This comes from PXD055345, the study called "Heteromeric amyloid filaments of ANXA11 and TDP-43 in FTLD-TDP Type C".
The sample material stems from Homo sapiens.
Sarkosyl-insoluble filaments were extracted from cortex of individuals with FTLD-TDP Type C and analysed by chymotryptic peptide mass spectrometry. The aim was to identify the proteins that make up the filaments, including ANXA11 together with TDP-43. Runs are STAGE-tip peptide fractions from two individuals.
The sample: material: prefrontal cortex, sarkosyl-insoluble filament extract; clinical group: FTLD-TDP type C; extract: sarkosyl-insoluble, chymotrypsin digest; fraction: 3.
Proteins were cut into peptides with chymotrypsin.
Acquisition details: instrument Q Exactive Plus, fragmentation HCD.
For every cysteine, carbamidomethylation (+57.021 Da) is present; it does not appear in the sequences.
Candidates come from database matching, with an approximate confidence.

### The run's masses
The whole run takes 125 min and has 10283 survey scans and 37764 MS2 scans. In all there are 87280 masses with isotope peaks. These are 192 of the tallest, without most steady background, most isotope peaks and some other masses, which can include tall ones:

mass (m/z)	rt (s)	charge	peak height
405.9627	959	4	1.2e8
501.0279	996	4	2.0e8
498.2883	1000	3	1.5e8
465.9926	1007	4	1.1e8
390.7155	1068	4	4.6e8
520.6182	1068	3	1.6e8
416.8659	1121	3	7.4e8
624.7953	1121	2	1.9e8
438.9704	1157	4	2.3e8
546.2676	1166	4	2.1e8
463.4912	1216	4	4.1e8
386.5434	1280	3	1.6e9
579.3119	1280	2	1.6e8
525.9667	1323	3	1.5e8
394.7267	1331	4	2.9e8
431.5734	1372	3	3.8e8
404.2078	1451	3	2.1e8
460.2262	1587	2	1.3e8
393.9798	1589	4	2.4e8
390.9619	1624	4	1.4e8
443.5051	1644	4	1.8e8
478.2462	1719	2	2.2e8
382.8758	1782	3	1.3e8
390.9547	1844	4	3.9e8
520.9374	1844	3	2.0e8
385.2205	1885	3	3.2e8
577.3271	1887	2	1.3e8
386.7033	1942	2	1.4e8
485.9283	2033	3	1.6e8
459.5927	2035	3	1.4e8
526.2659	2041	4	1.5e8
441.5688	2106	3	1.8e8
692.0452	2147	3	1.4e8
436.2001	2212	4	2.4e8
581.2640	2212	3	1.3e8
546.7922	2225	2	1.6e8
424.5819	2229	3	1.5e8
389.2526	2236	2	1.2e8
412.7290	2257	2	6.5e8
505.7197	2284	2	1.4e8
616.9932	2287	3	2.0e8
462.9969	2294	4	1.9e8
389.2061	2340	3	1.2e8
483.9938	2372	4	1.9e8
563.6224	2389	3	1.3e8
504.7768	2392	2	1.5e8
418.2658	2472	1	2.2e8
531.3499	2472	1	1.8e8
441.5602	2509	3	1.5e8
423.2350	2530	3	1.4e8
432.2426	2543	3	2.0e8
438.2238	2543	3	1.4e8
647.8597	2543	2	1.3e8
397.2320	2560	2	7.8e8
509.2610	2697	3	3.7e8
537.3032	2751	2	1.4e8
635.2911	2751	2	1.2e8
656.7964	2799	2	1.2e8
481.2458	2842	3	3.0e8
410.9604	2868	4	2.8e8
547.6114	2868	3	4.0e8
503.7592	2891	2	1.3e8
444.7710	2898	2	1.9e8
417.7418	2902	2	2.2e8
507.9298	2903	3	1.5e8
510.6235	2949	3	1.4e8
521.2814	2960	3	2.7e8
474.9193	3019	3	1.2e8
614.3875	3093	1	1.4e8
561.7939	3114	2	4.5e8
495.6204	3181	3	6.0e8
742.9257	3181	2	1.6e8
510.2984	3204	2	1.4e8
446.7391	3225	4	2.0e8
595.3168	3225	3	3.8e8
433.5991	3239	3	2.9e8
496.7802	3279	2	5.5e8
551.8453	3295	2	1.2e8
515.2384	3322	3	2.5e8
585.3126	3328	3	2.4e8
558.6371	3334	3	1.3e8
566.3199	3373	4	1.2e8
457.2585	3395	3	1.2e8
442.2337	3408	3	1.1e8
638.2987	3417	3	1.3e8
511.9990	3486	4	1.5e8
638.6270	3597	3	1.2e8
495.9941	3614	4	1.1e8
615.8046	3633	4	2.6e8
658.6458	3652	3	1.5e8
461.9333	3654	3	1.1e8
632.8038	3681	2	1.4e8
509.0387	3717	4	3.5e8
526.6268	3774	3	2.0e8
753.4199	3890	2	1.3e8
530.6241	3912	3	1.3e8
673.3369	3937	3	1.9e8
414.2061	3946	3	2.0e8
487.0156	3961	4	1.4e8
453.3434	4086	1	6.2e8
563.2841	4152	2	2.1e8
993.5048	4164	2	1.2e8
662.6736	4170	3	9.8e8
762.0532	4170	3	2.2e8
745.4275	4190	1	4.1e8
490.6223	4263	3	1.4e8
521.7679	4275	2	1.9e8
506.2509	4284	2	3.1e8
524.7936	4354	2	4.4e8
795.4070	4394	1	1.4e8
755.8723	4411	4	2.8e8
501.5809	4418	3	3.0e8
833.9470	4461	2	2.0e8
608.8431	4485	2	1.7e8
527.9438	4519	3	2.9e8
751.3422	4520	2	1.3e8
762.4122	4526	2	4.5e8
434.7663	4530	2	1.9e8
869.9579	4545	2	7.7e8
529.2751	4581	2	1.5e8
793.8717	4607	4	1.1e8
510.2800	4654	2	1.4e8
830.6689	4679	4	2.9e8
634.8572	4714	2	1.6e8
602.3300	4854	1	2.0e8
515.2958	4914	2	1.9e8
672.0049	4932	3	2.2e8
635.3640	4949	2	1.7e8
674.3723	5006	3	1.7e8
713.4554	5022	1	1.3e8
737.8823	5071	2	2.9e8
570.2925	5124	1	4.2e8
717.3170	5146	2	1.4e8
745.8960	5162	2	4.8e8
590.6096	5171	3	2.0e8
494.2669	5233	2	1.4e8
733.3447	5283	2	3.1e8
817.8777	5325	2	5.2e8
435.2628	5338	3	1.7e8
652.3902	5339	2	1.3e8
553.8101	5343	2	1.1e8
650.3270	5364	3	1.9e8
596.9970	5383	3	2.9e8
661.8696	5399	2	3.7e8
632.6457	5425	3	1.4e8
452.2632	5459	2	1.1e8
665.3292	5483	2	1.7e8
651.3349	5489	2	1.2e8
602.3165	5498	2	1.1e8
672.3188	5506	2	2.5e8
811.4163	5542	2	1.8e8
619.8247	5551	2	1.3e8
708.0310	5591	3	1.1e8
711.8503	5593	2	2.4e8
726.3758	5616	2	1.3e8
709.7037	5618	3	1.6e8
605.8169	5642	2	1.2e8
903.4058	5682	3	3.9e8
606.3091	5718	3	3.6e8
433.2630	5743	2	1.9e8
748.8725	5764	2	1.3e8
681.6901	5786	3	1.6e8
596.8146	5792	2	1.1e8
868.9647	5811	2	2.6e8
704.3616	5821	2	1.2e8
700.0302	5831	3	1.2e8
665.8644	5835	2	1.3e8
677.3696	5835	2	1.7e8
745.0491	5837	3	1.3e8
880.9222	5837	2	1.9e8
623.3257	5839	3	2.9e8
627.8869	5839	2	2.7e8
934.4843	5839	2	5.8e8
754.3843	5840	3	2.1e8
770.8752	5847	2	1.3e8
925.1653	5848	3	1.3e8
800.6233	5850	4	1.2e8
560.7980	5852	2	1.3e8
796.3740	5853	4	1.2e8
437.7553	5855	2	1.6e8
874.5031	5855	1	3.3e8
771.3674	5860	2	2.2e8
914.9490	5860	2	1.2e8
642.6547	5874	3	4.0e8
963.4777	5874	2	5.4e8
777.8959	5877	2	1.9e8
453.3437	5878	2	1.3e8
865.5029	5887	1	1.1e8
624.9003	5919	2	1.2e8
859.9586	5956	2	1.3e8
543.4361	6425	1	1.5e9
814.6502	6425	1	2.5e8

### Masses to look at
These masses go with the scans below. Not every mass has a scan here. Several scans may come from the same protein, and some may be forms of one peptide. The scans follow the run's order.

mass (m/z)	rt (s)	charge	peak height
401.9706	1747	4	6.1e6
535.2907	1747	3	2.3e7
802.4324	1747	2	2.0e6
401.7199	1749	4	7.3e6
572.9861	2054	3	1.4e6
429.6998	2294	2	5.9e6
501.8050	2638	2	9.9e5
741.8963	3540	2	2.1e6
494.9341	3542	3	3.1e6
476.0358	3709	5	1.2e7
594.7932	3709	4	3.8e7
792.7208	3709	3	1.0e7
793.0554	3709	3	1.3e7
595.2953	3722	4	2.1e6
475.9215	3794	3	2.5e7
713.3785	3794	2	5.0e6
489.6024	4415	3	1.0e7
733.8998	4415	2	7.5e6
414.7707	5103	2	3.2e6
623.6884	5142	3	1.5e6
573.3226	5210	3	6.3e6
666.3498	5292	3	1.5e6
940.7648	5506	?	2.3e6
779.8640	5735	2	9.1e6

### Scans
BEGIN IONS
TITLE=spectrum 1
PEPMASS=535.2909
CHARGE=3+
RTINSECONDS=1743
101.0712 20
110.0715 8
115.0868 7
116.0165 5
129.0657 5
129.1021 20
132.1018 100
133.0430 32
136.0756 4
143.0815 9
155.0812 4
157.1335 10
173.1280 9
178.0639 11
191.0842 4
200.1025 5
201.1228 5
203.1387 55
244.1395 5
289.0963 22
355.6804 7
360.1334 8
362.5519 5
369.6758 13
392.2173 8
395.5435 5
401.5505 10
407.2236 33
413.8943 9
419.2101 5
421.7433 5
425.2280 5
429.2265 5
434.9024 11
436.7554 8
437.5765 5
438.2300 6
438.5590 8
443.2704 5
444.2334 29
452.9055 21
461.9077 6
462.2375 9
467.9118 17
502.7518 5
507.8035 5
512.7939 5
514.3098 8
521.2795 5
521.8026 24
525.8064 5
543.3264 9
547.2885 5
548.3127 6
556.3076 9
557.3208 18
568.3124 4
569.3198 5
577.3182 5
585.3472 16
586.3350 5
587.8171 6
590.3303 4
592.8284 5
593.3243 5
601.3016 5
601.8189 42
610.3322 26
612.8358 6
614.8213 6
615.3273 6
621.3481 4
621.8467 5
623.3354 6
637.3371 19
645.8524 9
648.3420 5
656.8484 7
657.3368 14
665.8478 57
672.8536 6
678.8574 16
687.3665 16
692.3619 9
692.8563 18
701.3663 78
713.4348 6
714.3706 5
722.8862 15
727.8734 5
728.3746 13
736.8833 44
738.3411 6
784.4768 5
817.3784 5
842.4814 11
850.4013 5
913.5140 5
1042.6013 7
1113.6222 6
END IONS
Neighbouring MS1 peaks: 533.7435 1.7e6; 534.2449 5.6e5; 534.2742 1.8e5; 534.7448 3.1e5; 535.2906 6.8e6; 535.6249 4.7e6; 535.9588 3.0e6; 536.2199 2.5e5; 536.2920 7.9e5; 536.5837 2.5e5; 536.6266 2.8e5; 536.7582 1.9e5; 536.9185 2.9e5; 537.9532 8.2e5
Ions assigned:
y1: 132.1018
b13^2: 701.3663
b12^2: 665.8478
y2: 203.1387
b14^2: 736.8833
b11^2: 601.8189
immonium C(cam): 133.0430
b10^2: 521.8026
internal CQ: 289.0963
immonium Q: 101.0712
b13-17^2: 692.8563
b6: 585.3472
b12-17^2: 657.3368
b14-17^2: 728.3746
b8: 842.4814
internal AA: 143.0815
internal SL-28: 173.1280
b13-18^2: 692.3619
b5: 514.3098
internal CQA: 360.1334
internal AA-28: 115.0868
b10: 1042.6013
b12-18^2: 656.8484
b7: 713.4348
b4: 443.2704
b8^2: 421.7433
internal QA: 200.1025
internal SL: 201.1228
b2: 244.1395
b14-18^2: 727.8734
b10-18^2: 512.7939
b6-17: 568.3124
Plausible peptides: {"SRKAAAKESLCQAAL": "99%"}
Protein: Methylcrotonoyl-CoA carboxylase subunit alpha, mitochondrial (MCCC1, Q96RQ3)

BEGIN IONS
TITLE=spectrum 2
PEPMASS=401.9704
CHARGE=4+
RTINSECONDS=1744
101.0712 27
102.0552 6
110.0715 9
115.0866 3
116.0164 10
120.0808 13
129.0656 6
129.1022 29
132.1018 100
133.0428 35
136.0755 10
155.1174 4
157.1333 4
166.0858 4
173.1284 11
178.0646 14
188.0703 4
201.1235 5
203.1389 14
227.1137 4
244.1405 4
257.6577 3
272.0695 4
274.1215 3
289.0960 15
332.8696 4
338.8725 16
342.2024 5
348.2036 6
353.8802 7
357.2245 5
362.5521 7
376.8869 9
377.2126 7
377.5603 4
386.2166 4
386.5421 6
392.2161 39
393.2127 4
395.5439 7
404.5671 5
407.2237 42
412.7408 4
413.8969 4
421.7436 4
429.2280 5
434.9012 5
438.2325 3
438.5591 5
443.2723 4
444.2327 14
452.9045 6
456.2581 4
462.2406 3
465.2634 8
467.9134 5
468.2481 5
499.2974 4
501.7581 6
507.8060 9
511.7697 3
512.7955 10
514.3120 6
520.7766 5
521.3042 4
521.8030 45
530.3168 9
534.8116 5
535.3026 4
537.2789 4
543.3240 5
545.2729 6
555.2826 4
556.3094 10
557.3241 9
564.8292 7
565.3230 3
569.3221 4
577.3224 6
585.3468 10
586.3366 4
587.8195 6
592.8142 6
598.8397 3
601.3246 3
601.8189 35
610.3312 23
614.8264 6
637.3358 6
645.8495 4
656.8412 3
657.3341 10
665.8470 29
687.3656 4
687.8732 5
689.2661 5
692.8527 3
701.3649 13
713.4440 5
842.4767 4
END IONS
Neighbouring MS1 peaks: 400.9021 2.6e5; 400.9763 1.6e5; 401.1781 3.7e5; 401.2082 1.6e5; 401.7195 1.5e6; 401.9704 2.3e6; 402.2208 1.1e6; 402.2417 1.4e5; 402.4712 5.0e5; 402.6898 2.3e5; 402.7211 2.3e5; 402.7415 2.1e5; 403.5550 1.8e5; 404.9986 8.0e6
Ions assigned:
y1: 132.1018
b10^2: 521.8030
b11^2: 601.8189
immonium C(cam): 133.0428
b12^2: 665.8470
immonium Q: 101.0712
b12^3: 444.2327
y2: 203.1389
b13^2: 701.3649
b6: 585.3468
b10-18^2: 512.7955
b12-17^2: 657.3341
b9^2: 465.2634
b10^3: 348.2036
b5: 514.3120
immonium E: 102.0552
b11-18^2: 592.8142
b13^3 M+1: 468.2481
b7^2: 357.2245
b7: 713.4440
b13^3: 467.9134
b4: 443.2723
b9-18^2: 456.2581
b8-18^2: 412.7408
b2: 244.1405
b8^2: 421.7436
b8: 842.4767
b2-17: 227.1137
b12-18^2: 656.8412
b5^2: 257.6577
b13-17^2: 692.8527
Plausible peptides: {"SRKAAAKESLCQAAL as its M+1 isotope": "99%"}
Protein: Methylcrotonoyl-CoA carboxylase subunit alpha, mitochondrial (MCCC1, Q96RQ3)

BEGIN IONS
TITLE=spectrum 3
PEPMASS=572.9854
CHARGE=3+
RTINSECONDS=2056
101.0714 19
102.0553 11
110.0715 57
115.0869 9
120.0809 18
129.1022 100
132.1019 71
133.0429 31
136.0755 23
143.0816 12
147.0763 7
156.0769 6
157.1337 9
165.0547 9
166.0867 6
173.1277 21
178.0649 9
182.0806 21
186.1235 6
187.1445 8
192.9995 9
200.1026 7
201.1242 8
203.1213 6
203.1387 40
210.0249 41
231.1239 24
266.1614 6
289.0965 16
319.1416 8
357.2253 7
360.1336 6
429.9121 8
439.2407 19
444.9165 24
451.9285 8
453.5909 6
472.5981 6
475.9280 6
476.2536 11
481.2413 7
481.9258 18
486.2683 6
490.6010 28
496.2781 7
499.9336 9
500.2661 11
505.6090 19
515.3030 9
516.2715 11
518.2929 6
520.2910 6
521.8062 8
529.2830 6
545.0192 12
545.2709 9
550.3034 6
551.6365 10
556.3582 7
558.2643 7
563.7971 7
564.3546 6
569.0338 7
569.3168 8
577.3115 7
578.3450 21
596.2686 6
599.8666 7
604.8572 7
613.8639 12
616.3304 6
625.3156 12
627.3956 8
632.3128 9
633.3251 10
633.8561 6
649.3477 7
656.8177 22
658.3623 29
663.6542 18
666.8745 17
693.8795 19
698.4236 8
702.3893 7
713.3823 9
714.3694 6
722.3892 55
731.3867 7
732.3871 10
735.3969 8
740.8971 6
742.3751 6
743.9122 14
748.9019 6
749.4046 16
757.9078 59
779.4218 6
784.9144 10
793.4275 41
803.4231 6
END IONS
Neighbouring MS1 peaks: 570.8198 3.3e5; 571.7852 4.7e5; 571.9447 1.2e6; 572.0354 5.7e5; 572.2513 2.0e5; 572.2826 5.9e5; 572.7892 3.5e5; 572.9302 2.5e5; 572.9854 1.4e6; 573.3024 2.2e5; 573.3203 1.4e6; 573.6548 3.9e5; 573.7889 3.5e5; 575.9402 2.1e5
Compared with scan 1, this peptide measures about 113.08 Da heavier. Shared peaks include scan 1's y1 and y2. Shifted by that mass, divided by the ion's charge: that scan's b2 to 357.2253 (b3 here), b4 to 556.3582 (b5 here), b5 to 627.3956 (b6 here), b6 to 698.4236 (b7 here), b10^2 to 578.3450 (b11^2 here).
Ions assigned:
y1: 132.1019
b14^2: 757.9078
b13^2: 722.3892
b15^2: 793.4275
y2: 203.1387
immonium C(cam): 133.0429
b12^2: 658.3623
b11^2: 578.3450
a2: 173.1277
immonium Q: 101.0714
b14-17^2: 749.4046
immonium E: 102.0553
b15-17^2: 784.9144
b13-18^2: 713.3823
b2: 201.1242
b10^2: 521.8062
b6: 627.3956
b7: 698.4236
b12-18^2: 649.3477
b3: 357.2253
b5: 556.3582
internal CQA: 360.1336
b14-18^2: 748.9019
Plausible peptides: {"LSRKAAAKESLCQAAL": "99%"}
Protein: Methylcrotonoyl-CoA carboxylase subunit alpha, mitochondrial (MCCC1, Q96RQ3)
Looks chimeric with: KQGFGNVATNTDGKNY [z=3] - y1 182.0806, y4 481.2413, y5 596.2686, b6 632.3128, b7 731.3867

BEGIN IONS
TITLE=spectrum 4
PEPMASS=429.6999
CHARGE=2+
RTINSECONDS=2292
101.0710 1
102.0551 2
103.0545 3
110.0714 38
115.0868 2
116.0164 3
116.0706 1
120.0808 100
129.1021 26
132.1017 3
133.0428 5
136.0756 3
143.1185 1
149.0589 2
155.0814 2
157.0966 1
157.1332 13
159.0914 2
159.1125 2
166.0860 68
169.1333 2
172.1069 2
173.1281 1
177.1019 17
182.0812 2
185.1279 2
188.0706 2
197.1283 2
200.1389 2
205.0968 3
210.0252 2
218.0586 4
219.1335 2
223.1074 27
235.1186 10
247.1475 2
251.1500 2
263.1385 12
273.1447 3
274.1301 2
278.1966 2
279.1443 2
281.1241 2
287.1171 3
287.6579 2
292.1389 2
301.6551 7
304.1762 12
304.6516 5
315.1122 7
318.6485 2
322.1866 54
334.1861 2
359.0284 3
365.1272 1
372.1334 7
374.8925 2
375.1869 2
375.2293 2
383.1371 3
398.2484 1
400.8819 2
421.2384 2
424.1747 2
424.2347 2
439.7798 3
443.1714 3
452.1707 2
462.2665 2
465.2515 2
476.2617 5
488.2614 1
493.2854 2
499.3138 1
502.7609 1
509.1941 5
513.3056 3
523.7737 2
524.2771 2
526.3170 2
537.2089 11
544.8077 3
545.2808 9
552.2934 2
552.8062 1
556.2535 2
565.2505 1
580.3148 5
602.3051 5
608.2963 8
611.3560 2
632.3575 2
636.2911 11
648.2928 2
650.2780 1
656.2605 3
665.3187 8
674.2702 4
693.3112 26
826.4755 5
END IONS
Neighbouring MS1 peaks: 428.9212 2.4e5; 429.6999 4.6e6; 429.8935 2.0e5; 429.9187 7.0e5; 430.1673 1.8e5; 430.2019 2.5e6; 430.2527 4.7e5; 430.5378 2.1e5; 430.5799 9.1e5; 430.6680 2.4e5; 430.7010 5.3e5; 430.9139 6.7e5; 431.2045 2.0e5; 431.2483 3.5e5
Ions assigned:
immonium F: 120.0808
y1: 166.0860
b3: 322.1866
immonium H: 110.0714
y2: 223.1074
b7: 693.3112
a2: 157.1332
b3-18: 304.1762
y5: 537.2089
b6: 636.2911
internal HP: 235.1186
a6: 608.2963
a7: 665.3187
internal PGC: 315.1122
internal PGCG: 372.1334
b5: 476.2617
immonium C(cam): 133.0428
internal GC: 218.0586
y6: 674.2702
y2-18: 205.0968
y3: 383.1371
b2: 185.1279
internal HPG: 292.1389
internal PG: 155.0814
internal HPGC: 452.1707
internal IH: 251.1500
b6^2: 318.6485
y3-18: 365.1272
Plausible peptides: {"AIHPGCGF": "98%"}
Protein: Methylcrotonoyl-CoA carboxylase subunit alpha, mitochondrial (MCCC1, Q96RQ3)

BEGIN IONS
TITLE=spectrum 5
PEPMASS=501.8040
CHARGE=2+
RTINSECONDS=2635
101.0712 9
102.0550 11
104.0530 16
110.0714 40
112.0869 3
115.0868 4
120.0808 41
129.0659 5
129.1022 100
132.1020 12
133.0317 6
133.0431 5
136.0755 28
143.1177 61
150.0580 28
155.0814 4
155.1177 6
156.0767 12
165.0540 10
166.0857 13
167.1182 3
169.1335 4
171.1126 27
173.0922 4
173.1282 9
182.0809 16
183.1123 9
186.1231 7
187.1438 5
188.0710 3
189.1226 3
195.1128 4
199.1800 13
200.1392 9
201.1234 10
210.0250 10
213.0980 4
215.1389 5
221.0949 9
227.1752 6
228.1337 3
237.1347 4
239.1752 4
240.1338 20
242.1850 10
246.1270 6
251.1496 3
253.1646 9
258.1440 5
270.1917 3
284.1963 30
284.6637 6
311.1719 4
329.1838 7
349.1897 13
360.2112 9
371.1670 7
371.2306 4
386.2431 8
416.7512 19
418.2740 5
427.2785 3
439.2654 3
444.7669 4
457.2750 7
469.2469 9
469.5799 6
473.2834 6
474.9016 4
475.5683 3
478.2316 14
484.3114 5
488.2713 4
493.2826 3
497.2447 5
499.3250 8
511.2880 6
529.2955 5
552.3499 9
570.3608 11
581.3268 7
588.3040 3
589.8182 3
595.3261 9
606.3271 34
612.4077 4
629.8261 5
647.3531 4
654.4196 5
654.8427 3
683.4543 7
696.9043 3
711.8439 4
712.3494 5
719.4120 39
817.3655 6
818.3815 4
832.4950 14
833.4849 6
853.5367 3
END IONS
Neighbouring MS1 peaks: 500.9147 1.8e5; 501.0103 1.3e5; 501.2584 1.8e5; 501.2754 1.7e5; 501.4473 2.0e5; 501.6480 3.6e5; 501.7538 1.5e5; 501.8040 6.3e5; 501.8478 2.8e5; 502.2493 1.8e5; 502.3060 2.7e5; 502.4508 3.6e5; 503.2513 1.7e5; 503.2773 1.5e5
Ions assigned:
a2: 143.1177
y6: 719.4120
y5: 606.3271
b3: 284.1963
y1: 150.0580
b2: 171.1126
y7^2: 416.7512
immonium M: 104.0530
y7: 832.4950
y4: 478.2316
y3: 349.1897
immonium E: 102.0550
y2: 221.0949
y6^2: 360.2112
internal LKEK: 499.3250
internal KEKA: 457.2750
internal EKA: 329.1838
b6: 654.4196
internal ILKE: 484.3114
b8-18^2: 418.2740
internal LKE: 371.2306
internal EKA-18: 311.1719
b8^2: 427.2785
Plausible peptides: {"GLILKEKAM": "99%"}
Protein: Methylcrotonoyl-CoA carboxylase subunit alpha, mitochondrial (MCCC1, Q96RQ3)

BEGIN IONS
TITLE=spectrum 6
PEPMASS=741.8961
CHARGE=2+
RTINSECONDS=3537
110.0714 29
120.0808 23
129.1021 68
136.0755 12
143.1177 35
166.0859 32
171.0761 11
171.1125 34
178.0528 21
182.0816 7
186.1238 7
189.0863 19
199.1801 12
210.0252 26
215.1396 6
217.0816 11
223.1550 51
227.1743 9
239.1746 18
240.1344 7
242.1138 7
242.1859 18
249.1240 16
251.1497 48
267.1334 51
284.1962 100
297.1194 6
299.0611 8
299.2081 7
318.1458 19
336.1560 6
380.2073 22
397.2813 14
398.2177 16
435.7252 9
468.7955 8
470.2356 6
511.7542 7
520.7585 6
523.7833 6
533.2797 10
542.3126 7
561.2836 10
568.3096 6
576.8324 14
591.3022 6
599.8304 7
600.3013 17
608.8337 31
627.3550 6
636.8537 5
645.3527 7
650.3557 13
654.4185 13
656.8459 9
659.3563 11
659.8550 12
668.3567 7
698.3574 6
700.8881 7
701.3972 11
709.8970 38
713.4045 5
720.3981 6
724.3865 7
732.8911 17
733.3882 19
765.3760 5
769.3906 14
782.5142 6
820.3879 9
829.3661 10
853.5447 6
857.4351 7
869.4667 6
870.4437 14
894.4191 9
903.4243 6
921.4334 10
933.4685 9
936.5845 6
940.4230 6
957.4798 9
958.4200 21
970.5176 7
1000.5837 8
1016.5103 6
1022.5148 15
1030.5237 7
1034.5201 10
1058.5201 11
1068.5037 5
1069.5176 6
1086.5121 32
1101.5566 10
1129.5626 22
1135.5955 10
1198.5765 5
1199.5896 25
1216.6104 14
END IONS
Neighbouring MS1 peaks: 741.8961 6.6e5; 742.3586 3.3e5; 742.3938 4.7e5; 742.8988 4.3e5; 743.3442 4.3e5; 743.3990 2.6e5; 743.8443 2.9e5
Compared with scan 5, this peptide measures about 480.18 Da heavier. The peaks in common include scan 5's b2, b3 and b6. Moved by the same mass, divided by the ion's charge: scan 5's y3 to 829.3661 (y7 here), y4 to 958.4200 (y8 here), y5 to 1086.5121 (y9 here), y6 to 1199.5896 (y10 here), y6^2 to 600.3013 (y10^2 here).
Ions assigned:
b3: 284.1962
y2: 267.1334
p-64^2: 709.8970
a2: 143.1177
b2: 171.1125
y9: 1086.5121
y1: 166.0859
b11^2: 608.8337
y10: 1199.5896
immonium F: 120.0808
y8: 958.4200
p-17^2: 733.3882
p-18^2: 732.8911
y10^2: 600.3013
y2-18: 249.1240
y9-64: 1022.5148
b4: 397.2813
b6: 654.4185
b12-18^2: 650.3557
b12^2 M+1: 659.8550
b12^2: 659.3563
y7: 829.3661
y10-64: 1135.5955
y8-64: 894.4191
y11^2: 656.8459
b9: 1000.5837
b10-18^2: 542.3126
b11-18^2: 599.8304
y10-18^2: 591.3022
b7: 782.5142
b8: 853.5447
b9-64: 936.5845
y7-64: 765.3760
y9-18: 1068.5037
Plausible peptides: {"GLILKEKAM[+15.9949]TDTF": "99%"}
Protein: Methylcrotonoyl-CoA carboxylase subunit alpha, mitochondrial (MCCC1, Q96RQ3)

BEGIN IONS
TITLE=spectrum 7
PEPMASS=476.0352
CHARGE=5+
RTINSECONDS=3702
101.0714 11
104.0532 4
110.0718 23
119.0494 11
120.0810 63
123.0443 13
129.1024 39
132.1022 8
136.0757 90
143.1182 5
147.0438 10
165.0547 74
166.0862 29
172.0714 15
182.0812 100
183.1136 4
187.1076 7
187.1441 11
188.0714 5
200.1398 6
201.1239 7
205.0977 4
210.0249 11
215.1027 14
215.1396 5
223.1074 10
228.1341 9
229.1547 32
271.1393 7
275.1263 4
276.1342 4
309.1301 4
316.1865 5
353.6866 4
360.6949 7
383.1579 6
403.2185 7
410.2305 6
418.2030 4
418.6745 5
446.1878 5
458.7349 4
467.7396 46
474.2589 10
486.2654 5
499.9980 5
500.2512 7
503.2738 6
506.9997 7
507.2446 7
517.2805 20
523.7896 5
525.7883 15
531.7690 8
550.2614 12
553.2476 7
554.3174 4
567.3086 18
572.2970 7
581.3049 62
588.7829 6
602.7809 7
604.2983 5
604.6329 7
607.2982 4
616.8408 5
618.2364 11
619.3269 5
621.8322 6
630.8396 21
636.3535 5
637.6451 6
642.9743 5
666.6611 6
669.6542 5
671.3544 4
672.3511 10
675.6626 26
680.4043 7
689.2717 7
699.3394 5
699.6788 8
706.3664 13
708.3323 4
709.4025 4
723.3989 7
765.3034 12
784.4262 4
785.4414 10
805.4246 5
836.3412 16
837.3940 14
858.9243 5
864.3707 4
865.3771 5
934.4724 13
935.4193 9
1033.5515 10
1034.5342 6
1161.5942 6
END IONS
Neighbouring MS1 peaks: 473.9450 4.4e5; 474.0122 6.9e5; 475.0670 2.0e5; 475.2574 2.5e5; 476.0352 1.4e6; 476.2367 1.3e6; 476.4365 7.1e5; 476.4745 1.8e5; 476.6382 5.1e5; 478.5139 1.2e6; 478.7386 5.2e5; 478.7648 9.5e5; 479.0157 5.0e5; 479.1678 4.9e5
Ions assigned:
y1: 182.0812
immonium Y: 136.0757
immonium F: 120.0810
b10^2: 581.3049
b8^2: 467.7396
b18^3: 675.6626
immonium H: 110.0718
b11^2: 630.8396
b9^2: 517.2805
internal GN: 172.0714
b2: 215.1027
b8: 934.4724
b6: 706.3664
immonium Q: 101.0714
b9: 1033.5515
internal VQ: 228.1341
b19^3 M+1: 699.6788
b10-18^2: 572.2970
b7^2: 403.2185
a2: 187.1076
internal VQ-28: 200.1398
b11-18^2: 621.8322
b10: 1161.5942
b17^3: 637.6451
b19^3: 699.3394
b7: 805.4246
b15^2: 858.9243
internal HHGN: 446.1878
internal PRHVE: 619.3269
internal HGN: 309.1301
internal FG: 205.0977
b8-18^2: 458.7349
b6^2: 353.6866
internal HH: 275.1263
Plausible peptides: {"VDTPRHVEVQVFGDHHGNAVY": "99%"}
Protein: Methylcrotonoyl-CoA carboxylase subunit alpha, mitochondrial (MCCC1, Q96RQ3)

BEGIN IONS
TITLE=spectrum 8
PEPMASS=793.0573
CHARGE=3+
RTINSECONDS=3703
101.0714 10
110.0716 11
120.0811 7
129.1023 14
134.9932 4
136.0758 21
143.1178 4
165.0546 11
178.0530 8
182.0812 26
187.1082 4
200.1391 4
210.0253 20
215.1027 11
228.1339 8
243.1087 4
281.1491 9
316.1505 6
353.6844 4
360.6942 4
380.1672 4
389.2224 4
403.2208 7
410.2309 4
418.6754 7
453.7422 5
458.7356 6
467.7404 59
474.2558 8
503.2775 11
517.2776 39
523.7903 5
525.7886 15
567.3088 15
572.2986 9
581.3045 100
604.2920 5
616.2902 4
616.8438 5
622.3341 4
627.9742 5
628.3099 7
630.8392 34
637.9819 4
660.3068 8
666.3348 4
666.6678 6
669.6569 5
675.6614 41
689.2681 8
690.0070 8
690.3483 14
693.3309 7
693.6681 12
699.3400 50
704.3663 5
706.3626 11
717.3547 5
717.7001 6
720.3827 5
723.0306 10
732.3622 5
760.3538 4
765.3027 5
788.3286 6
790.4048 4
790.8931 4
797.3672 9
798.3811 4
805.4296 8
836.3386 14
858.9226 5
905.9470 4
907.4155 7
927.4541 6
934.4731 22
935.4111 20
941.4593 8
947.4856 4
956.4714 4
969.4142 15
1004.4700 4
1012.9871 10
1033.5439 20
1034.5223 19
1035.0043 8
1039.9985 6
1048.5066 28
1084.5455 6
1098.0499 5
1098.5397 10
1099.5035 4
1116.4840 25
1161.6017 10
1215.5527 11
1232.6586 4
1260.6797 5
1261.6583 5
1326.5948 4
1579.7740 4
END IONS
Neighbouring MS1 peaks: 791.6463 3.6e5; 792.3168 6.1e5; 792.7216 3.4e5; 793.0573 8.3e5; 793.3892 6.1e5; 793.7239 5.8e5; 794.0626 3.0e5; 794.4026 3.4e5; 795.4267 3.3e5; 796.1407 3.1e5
Ions assigned:
b10^2: 581.3045
b8^2: 467.7404
b9^2: 517.2776
b11^2: 630.8392
b19^2: 1048.5066
y1: 182.0812
y10: 1116.4840
b8: 934.4731
immonium Y: 136.0758
b9: 1033.5439
y9: 969.4142
b2: 215.1027
b6: 706.3626
immonium H: 110.0716
y11: 1215.5527
immonium Q: 101.0714
b18^2: 1012.9871
b10: 1161.6017
b10-18^2: 572.2986
y7: 797.3672
y2: 281.1491
internal VQ: 228.1339
y6: 660.3068
b7: 805.4296
immonium F: 120.0811
b7^2: 403.2208
b19-17^2: 1039.9985
b8-18^2: 458.7356
b16^2: 927.4541
b3: 316.1505
b15^2: 858.9226
b11: 1260.6797
b20^2: 1098.0499
b12^2: 704.3663
y12-17: 1326.5948
b14: 1579.7740
a2: 187.1082
internal VQ-28: 200.1391
internal GNA: 243.1087
b6^2: 353.6844
b18-17^2: 1004.4700
internal HGNA: 380.1672
Plausible peptides: {"VDTPRHVEVQVFGDHHGNAVY as its M+1 isotope": "99%"}
Protein: Methylcrotonoyl-CoA carboxylase subunit alpha, mitochondrial (MCCC1, Q96RQ3)

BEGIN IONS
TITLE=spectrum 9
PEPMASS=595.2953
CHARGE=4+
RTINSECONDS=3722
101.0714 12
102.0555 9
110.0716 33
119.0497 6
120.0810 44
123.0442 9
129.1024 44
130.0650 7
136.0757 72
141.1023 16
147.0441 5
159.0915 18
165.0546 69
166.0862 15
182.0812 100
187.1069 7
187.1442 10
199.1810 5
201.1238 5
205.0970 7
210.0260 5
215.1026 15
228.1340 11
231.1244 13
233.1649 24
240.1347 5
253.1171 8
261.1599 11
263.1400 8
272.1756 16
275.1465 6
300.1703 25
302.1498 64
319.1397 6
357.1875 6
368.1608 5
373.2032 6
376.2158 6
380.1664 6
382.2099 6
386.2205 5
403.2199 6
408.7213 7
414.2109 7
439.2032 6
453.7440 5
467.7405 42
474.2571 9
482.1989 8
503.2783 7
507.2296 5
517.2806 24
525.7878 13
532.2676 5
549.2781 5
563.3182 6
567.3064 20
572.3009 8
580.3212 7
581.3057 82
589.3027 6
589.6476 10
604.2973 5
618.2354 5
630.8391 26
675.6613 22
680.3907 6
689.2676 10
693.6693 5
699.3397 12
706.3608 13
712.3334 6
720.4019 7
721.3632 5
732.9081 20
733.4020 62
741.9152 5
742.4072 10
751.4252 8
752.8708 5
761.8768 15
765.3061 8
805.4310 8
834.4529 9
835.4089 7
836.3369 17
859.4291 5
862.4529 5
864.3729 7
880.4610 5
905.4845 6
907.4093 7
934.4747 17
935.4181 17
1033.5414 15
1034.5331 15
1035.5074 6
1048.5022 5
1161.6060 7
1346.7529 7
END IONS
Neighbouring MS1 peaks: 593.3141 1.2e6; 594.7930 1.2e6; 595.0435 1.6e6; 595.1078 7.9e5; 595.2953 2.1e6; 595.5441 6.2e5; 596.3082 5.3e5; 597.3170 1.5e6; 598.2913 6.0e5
Ions assigned:
y1: 182.0812
b10^2: 581.3057
immonium Y: 136.0757
immonium F: 120.0810
b8^2: 467.7405
immonium H: 110.0716
b11^2: 630.8391
b9^2: 517.2806
b18^3: 675.6613
b8: 934.4747
b2: 215.1026
b9: 1033.5414
b6: 706.3608
immonium Q: 101.0714
b19^3: 699.3397
immonium E: 102.0555
b7: 805.4310
y2-18: 263.1400
b10-18^2: 572.3009
b10: 1161.6060
a2: 187.1069
internal HGNA: 380.1664
b7^2: 403.2199
b19^2: 1048.5022
y19^3: 721.3632
Plausible peptides: {"VDTPRHVEVQVFGDHHGNAVY as its M+2 isotope": "99%"}
Protein: Methylcrotonoyl-CoA carboxylase subunit alpha, mitochondrial (MCCC1, Q96RQ3)

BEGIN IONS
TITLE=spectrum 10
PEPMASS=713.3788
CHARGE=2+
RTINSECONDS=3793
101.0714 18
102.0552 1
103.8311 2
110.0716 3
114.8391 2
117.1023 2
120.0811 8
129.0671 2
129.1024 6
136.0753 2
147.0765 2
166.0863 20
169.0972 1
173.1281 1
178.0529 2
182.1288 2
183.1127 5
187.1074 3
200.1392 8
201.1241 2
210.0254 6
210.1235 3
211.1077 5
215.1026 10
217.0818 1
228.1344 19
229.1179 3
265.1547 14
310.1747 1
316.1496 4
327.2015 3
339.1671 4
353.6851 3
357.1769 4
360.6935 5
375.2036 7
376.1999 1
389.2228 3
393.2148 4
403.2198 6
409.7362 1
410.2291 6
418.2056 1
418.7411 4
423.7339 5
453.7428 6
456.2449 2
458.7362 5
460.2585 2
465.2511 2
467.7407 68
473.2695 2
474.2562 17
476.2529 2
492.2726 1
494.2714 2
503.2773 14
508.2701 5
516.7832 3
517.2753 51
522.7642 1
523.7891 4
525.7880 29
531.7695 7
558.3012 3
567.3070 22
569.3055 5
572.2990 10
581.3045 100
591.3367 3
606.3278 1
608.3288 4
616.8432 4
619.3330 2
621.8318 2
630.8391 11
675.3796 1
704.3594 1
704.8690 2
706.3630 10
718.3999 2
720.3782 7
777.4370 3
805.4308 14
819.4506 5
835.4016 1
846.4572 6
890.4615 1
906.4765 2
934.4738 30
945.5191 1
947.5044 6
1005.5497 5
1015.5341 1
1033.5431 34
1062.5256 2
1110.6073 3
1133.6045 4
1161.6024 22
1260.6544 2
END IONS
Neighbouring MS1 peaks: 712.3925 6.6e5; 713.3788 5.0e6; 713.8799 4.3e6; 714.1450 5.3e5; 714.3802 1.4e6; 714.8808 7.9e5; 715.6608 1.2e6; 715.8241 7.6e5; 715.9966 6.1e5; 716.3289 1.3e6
Against scan 7, this peptide measures about 950.40 Da lighter. The peaks in common include that scan's b7^2, b8, b8^2, b9, b9^2, b10, b10^2 and b11^2.
Ions assigned:
b10^2: 581.3045
b8^2: 467.7407
b9^2: 517.2753
b9: 1033.5431
b8: 934.4738
b10: 1161.6024
y1: 166.0863
internal VQ: 228.1344
immonium Q: 101.0714
y2: 265.1547
b7: 805.4308
b11^2: 630.8391
b6: 706.3630
b10-18^2: 572.2990
b2: 215.1026
immonium F: 120.0811
internal VQ-28: 200.1392
y3-18: 375.2036
b7^2: 403.2198
a9: 1005.5497
b9-18^2: 508.2701
b8-18^2: 458.7362
b5: 569.3055
internal VE-18: 211.1077
internal EVQ: 357.1769
b3: 316.1496
y3: 393.2148
a10: 1133.6045
internal EVQ-18: 339.1671
y9: 1110.6073
a2: 187.1074
internal VE: 229.1179
internal VQV: 327.2015
a7: 777.4370
immonium H: 110.0716
b6^2: 353.6851
a8: 906.4765
b11-18^2: 621.8318
internal PRHVE: 619.3330
internal VEVQ: 456.2449
internal VE-28: 201.1241
internal PRHVEV: 718.3999
p-17^2: 704.8690
internal DT: 217.0818
b9-18: 1015.5341
y10^2: 606.3278
immonium E: 102.0552
Plausible peptides: {"VDTPRHVEVQVF": "99%"}
Protein: Methylcrotonoyl-CoA carboxylase subunit alpha, mitochondrial (MCCC1, Q96RQ3)

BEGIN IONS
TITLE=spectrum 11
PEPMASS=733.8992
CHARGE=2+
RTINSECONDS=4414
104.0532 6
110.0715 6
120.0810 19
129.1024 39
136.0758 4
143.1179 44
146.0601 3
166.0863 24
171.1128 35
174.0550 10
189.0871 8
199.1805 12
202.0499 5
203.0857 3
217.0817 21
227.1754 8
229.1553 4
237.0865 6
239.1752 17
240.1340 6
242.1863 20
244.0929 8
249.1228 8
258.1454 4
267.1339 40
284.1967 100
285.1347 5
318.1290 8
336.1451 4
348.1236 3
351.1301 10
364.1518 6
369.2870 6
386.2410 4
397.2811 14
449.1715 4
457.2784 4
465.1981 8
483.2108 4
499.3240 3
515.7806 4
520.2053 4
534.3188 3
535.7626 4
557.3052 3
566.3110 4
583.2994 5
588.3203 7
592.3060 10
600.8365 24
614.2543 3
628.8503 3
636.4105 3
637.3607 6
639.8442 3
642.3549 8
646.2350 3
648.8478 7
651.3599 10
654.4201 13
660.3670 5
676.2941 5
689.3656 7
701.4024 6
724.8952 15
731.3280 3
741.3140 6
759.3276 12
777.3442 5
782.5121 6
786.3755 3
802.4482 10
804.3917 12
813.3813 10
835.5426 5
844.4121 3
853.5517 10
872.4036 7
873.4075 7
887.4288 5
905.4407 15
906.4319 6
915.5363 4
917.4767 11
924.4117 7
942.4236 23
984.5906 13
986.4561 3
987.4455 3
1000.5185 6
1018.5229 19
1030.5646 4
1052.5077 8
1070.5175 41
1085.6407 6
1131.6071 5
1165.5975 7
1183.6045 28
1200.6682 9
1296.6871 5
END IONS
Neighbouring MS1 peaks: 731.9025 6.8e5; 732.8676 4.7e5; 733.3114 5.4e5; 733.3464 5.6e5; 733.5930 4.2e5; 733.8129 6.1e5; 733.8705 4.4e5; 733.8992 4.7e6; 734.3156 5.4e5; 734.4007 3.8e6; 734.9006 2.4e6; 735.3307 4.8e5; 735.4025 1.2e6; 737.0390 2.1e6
Compared with scan 6, the neutral mass is about 15.99 Da lighter. Recurring here: that scan's b2, b3, b4, b6, b7, b8, y1 and y2. Moved by the same mass, divided by the ion's charge: scan 6's b9 to 984.5906, b11^2 to 600.8365, b12^2 to 651.3599, y7 to 813.3813, y8 to 942.4236.
Ions assigned:
b3: 284.1967
a2: 143.1179
y9: 1070.5175
y2: 267.1339
b2: 171.1128
y10: 1183.6045
y1: 166.0863
b11^2: 600.8365
y8: 942.4236
internal TD: 217.0817
internal LK: 242.1863
immonium F: 120.0810
p-18^2: 724.8952
b4: 397.2811
b6: 654.4201
b9: 984.5906
internal LI-28: 199.1805
y7: 813.3813
b12^2: 651.3599
b8: 853.5517
y10^2: 592.3060
b11: 1200.6682
internal TDT: 318.1290
y9-18: 1052.5077
y2-18: 249.1228
b12-18^2: 642.3549
internal TD-28: 189.0871
y4-18: 465.1981
internal LI: 227.1754
y11^2: 648.8478
y10-18: 1165.5975
y8-18: 924.4117
b7: 782.5121
internal KE-18: 240.1340
immonium M: 104.0532
y3-18: 364.1518
b10: 1085.6407
a4: 369.2870
y11: 1296.6871
y10-18^2: 583.2994
b8-18: 835.5426
y9^2: 535.7626
internal MTDT: 449.1715
internal KEK: 386.2410
internal KEKA: 457.2784
y4: 483.2108
internal KE: 258.1454
y11-18^2: 639.8442
internal LKEK: 499.3240
internal MTD: 348.1236
y5: 614.2543
b10-18^2: 534.3188
b6-18: 636.4105
internal AM: 203.0857
Plausible peptides: {"GLILKEKAMTDTF": "99%"}
Protein: Methylcrotonoyl-CoA carboxylase subunit alpha, mitochondrial (MCCC1, Q96RQ3)

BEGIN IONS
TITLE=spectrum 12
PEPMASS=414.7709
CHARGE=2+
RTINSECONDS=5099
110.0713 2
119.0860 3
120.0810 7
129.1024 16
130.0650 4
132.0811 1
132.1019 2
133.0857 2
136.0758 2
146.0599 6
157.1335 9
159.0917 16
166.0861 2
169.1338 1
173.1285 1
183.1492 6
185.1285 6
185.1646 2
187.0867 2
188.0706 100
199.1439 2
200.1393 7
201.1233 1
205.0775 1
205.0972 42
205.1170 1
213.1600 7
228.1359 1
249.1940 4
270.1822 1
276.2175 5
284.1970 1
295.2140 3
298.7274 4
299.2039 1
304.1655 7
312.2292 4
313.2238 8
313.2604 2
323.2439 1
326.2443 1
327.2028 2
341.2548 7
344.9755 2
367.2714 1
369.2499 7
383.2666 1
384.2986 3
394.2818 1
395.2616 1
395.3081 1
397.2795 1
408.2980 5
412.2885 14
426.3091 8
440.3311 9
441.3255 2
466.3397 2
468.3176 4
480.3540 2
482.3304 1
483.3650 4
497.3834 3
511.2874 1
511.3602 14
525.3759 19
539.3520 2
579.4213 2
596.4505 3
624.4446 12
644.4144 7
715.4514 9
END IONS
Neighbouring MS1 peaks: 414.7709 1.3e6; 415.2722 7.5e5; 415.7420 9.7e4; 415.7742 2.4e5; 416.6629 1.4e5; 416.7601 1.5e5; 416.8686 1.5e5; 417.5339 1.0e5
Ions assigned:
y1: 205.0972
b5: 525.3759
immonium W: 159.0917
b6: 624.4446
y6: 715.4514
a2: 157.1335
b4: 426.3091
b3: 313.2238
y2: 304.1655
y5: 644.4144
internal KLV: 341.2548
b2: 185.1285
b4-18: 408.2980
internal LVV: 312.2292
a5: 497.3834
b3-18: 295.2140
a6: 596.4505
y1-18: 187.0867
Plausible peptides: {"IAKLVVW": "99%"}
Protein: Methylcrotonoyl-CoA carboxylase subunit alpha, mitochondrial (MCCC1, Q96RQ3)

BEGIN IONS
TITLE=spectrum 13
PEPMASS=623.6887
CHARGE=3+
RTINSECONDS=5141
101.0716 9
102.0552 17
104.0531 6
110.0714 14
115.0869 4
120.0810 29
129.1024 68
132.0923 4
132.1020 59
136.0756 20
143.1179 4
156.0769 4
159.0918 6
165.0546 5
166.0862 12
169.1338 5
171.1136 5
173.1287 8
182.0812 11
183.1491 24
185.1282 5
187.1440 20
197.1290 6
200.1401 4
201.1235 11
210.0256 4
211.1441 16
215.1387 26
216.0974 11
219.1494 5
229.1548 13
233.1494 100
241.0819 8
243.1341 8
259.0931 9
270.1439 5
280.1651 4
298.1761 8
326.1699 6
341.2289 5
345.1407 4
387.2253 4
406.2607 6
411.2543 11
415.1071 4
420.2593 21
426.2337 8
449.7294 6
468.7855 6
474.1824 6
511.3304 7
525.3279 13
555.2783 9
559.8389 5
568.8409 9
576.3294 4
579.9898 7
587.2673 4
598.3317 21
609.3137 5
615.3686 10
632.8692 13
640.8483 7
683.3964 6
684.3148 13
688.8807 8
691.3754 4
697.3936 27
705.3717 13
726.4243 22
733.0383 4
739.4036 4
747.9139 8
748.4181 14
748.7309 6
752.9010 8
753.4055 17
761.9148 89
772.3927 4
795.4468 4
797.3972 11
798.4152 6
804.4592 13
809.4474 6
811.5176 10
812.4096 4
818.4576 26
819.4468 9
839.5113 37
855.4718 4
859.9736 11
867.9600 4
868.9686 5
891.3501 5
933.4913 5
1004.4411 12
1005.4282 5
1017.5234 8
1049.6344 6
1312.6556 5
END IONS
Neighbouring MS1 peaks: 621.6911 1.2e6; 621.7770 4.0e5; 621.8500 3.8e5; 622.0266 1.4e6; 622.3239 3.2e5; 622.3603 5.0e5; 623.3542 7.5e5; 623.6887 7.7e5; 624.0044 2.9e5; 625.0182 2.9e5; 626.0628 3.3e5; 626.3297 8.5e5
Ions assigned:
y2: 233.1494
b14^2: 761.9148
y1: 132.1020
b8: 839.5113
b13^2: 697.3936
y2-18: 215.1387
b15^2: 818.4576
internal IP-28: 183.1491
b7: 726.4243
b6: 598.3317
b8^2: 420.2593
immonium E: 102.0552
b14-17^2: 753.4055
internal IP: 211.1441
b12^2: 632.8692
b10^2: 525.3279
internal PLSQEE: 684.3148
b16-18^2: 859.9736
internal SQ: 216.0974
internal LS: 201.1235
b8-18^2: 411.2543
a8: 811.5176
internal PLSQE: 555.2783
immonium Q: 101.0716
internal EE: 259.0931
b11^2: 568.8409
internal PLSQ: 426.2337
internal PLS: 298.1761
internal LS-28: 173.1287
internal EE-18: 241.0819
b14-18^2: 752.9010
internal EI: 243.1341
b13-17^2: 688.8807
b9^2: 468.7855
b15-18^2: 809.4474
b10: 1049.6344
internal SQEE: 474.1824
b3: 341.2289
b11-18^2: 559.8389
internal IA: 185.1282
internal PLS-18: 280.1651
internal SQE: 345.1407
y12-18^2: 691.3754
Plausible peptides: {"RIAAGEKIPLSQEEITL as its M+1 isotope": "99%"}
Protein: Methylcrotonoyl-CoA carboxylase subunit alpha, mitochondrial (MCCC1, Q96RQ3)

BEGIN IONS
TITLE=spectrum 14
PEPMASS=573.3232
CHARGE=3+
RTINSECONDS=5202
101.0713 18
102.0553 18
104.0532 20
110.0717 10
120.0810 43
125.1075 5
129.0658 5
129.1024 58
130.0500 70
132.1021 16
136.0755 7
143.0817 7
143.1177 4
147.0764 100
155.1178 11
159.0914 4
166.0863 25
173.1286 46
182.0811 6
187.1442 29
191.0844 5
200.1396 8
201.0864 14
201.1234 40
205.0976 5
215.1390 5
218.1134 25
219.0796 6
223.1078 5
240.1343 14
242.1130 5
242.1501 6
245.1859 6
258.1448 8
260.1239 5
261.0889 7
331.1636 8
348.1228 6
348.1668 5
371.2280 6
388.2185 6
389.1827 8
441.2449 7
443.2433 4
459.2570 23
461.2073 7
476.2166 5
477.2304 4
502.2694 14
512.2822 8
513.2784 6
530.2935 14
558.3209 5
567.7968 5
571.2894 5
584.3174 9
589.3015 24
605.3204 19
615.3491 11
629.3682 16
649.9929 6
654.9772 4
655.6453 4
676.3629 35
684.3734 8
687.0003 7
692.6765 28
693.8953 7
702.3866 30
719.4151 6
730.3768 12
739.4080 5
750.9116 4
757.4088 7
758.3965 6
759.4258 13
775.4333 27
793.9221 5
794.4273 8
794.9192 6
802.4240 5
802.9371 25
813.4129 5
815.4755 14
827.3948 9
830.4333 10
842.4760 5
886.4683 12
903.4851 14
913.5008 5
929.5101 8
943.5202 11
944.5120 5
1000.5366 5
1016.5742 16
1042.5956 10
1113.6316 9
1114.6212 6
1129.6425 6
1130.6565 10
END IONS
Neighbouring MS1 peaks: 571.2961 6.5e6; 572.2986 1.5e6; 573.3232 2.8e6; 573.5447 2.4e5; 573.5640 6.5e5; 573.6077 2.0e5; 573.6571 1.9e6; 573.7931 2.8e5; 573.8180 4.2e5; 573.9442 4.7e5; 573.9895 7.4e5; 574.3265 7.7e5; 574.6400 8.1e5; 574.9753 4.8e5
Ions assigned:
y1: 147.0764
y1-17: 130.0500
a2: 173.1286
b2: 201.1234
y7: 676.3629
b6: 702.3866
y8: 775.4333
y2: 218.1134
y15^2: 802.9371
b5: 589.3015
immonium M: 104.0532
y6: 605.3204
immonium Q: 101.0713
immonium E: 102.0553
y10: 1016.5742
b7: 815.4755
y2-17: 201.0864
internal EK-18: 240.1343
internal MEKI: 502.2694
y9: 903.4851
y14^2: 759.4258
y9-17: 886.4683
b8: 943.5202
b9: 1042.5956
b10: 1113.6316
internal MEK: 389.1827
internal TSAA: 331.1636
b6-18: 684.3734
internal EK: 258.1448
internal AK: 200.1396
y15-17^2: 794.4273
internal AA: 143.0817
internal ME: 261.0889
b4: 461.2073
y13^2: 693.8953
y8-17: 758.3965
internal IQ: 242.1501
internal EKI: 371.2280
y11: 1129.6425
internal SME: 348.1228
y8^2: 388.2185
internal SM: 219.0796
internal SM-28: 191.0844
b5-18: 571.2894
internal SMEK: 476.2166
y15-18^2: 793.9221
internal TSA: 260.1239
internal TSA-18: 242.1130
y1-18: 129.0658
y5: 477.2304
y9-18^2: 443.2433
Plausible peptides: {"LSMEKIIQVAKTSAAQ": "99%"}
Protein: Methylcrotonoyl-CoA carboxylase subunit alpha, mitochondrial (MCCC1, Q96RQ3)

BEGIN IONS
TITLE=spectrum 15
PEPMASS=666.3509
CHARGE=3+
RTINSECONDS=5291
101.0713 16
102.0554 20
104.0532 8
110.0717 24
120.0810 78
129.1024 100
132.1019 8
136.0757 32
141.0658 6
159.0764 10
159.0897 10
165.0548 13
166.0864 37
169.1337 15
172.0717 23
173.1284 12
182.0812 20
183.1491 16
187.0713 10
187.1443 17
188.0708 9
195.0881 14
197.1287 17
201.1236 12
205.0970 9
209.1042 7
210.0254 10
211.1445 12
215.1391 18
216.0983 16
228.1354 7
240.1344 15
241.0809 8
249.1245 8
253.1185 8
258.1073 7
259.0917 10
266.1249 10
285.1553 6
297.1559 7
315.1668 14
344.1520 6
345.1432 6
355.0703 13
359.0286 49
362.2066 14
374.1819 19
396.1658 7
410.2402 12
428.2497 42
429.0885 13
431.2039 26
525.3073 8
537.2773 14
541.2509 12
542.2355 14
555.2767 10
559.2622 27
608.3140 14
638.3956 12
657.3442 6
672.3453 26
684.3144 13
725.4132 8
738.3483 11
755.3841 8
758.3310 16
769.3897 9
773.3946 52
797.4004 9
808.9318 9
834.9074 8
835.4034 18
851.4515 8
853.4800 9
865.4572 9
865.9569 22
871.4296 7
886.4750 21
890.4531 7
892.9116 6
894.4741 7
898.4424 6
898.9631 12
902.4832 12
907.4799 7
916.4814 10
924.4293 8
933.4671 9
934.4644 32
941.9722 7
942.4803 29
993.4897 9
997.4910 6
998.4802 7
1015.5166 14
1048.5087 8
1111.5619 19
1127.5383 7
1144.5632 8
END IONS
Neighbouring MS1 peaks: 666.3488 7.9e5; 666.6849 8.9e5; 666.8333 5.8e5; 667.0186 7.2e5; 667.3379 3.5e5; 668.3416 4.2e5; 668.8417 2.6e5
Ions assigned:
immonium F: 120.0810
y7: 773.3946
b4: 428.2497
y1: 166.0864
y5: 559.2622
y4: 431.2039
y6: 672.3453
immonium H: 110.0717
y8: 886.4750
immonium E: 102.0554
y3: 374.1819
b10: 1111.5619
immonium Q: 101.0713
y9: 1015.5166
b3: 315.1668
y5-17: 542.2355
b4-18: 410.2402
b17^2: 916.4814
internal GHA: 266.1249
b2: 187.0713
internal PLSQE: 555.2767
a2: 159.0764
b8: 853.4800
b5: 525.3073
y7-18: 755.3841
b7: 725.4132
y10: 1144.5632
b17-18^2: 907.4799
b3-18: 297.1559
y10-17: 1127.5383
internal SQE: 345.1432
Plausible peptides: {"GEKIPLSQEEITLQGHAF": "99%"}
Protein: Methylcrotonoyl-CoA carboxylase subunit alpha, mitochondrial (MCCC1, Q96RQ3)

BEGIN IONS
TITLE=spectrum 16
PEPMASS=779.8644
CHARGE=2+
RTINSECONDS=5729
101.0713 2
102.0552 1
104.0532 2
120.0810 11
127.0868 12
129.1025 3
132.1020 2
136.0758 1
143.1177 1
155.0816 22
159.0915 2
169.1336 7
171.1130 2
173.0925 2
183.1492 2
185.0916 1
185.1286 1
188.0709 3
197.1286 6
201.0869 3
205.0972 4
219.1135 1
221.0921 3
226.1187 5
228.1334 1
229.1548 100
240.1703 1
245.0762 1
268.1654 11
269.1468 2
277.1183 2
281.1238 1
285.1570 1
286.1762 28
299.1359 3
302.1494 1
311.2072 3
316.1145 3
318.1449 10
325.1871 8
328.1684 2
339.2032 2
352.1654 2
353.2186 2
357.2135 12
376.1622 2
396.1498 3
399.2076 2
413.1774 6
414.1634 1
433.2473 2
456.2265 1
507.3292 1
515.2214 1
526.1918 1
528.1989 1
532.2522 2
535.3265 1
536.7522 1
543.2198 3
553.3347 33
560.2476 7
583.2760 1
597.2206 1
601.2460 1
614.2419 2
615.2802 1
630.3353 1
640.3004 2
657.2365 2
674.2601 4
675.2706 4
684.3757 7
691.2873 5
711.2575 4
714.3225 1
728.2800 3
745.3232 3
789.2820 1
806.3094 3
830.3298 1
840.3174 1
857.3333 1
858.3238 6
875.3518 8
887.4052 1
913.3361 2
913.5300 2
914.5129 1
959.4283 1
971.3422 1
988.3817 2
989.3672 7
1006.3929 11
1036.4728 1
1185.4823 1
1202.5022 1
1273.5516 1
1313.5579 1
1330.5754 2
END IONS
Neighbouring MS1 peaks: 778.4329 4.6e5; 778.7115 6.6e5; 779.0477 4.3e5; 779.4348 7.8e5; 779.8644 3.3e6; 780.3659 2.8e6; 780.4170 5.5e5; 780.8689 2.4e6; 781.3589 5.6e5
Ions assigned:
y2: 229.1548
y6: 553.3347
y3: 286.1762
internal GP: 155.0816
internal GP-28: 127.0868
y4: 357.2135
b9: 1006.3929
immonium F: 120.0810
y3-18: 268.1654
b8: 875.3518
internal PVAG: 325.1871
internal PSNNF: 560.2476
internal PV-28: 169.1336
y7: 684.3757
b9-17: 989.3672
b8-17: 858.3238
internal PSNN: 413.1774
internal PV: 197.1286
internal AGP: 226.1187
internal PSNNFM: 691.2873
b7-17: 711.2575
internal PSN: 299.1359
b2: 201.0869
b7: 728.2800
b3: 316.1145
y4-18: 339.2032
b6: 614.2419
a2: 173.0925
internal MPV: 328.1684
immonium M: 104.0532
y1: 132.1020
b13: 1330.5754
internal NNF: 376.1622
internal VA: 171.1130
internal MPVA: 399.2076
b9-18: 988.3817
internal PSN-18: 281.1238
internal DPSN: 414.1634
b11-17: 1185.4823
internal PS: 185.0916
internal VAG: 228.1334
b12: 1273.5516
b13-17: 1313.5579
internal ED: 245.0762
b6-17: 597.2206
immonium E: 102.0552
internal VA-28: 143.1177
Plausible peptides: {"AEDPSNNFMPVAGPL": "99%"}
Protein: Methylcrotonoyl-CoA carboxylase subunit alpha, mitochondrial (MCCC1, Q96RQ3)

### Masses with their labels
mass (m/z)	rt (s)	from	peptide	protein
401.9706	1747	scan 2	SRKAAAKESLCQAAL as its M+1 isotope	MCCC1
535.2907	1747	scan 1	SRKAAAKESLCQAAL	MCCC1
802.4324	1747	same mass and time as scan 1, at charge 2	SRKAAAKESLCQAAL	MCCC1
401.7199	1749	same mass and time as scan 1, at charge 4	SRKAAAKESLCQAAL	MCCC1
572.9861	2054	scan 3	LSRKAAAKESLCQAAL	MCCC1
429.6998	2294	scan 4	AIHPGCGF	MCCC1
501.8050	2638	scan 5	GLILKEKAM	MCCC1
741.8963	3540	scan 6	GLILKEKAM[+15.9949]TDTF	MCCC1
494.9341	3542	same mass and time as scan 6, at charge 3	GLILKEKAM[+15.9949]TDTF	MCCC1
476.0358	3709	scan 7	VDTPRHVEVQVFGDHHGNAVY	MCCC1
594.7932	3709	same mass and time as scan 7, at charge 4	VDTPRHVEVQVFGDHHGNAVY	MCCC1
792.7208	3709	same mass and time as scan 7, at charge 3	VDTPRHVEVQVFGDHHGNAVY	MCCC1
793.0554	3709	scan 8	VDTPRHVEVQVFGDHHGNAVY as its M+1 isotope	MCCC1
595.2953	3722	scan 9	VDTPRHVEVQVFGDHHGNAVY as its M+2 isotope	MCCC1
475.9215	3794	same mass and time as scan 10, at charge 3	VDTPRHVEVQVF	MCCC1
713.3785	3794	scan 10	VDTPRHVEVQVF	MCCC1
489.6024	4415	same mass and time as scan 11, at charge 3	GLILKEKAMTDTF	MCCC1
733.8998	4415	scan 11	GLILKEKAMTDTF	MCCC1
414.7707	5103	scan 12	IAKLVVW	MCCC1
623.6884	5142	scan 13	RIAAGEKIPLSQEEITL as its M+1 isotope	MCCC1
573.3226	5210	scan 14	LSMEKIIQVAKTSAAQ	MCCC1
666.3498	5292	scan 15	GEKIPLSQEEITLQGHAF	MCCC1
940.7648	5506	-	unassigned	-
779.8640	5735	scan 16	AEDPSNNFMPVAGPL	MCCC1

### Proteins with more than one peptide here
- Scans 1, 2, 3, 4, 5, 6, 7, 8, 9, 10, 11, 12, 13, 14, 15 and 16: 12 peptides of Methylcrotonoyl-CoA carboxylase subunit alpha, mitochondrial (MCCC1, Q96RQ3). These scans cover residues 108-131, 250-270, 361-382, 388-402, 434-440 and 498-526 of its 725 residues.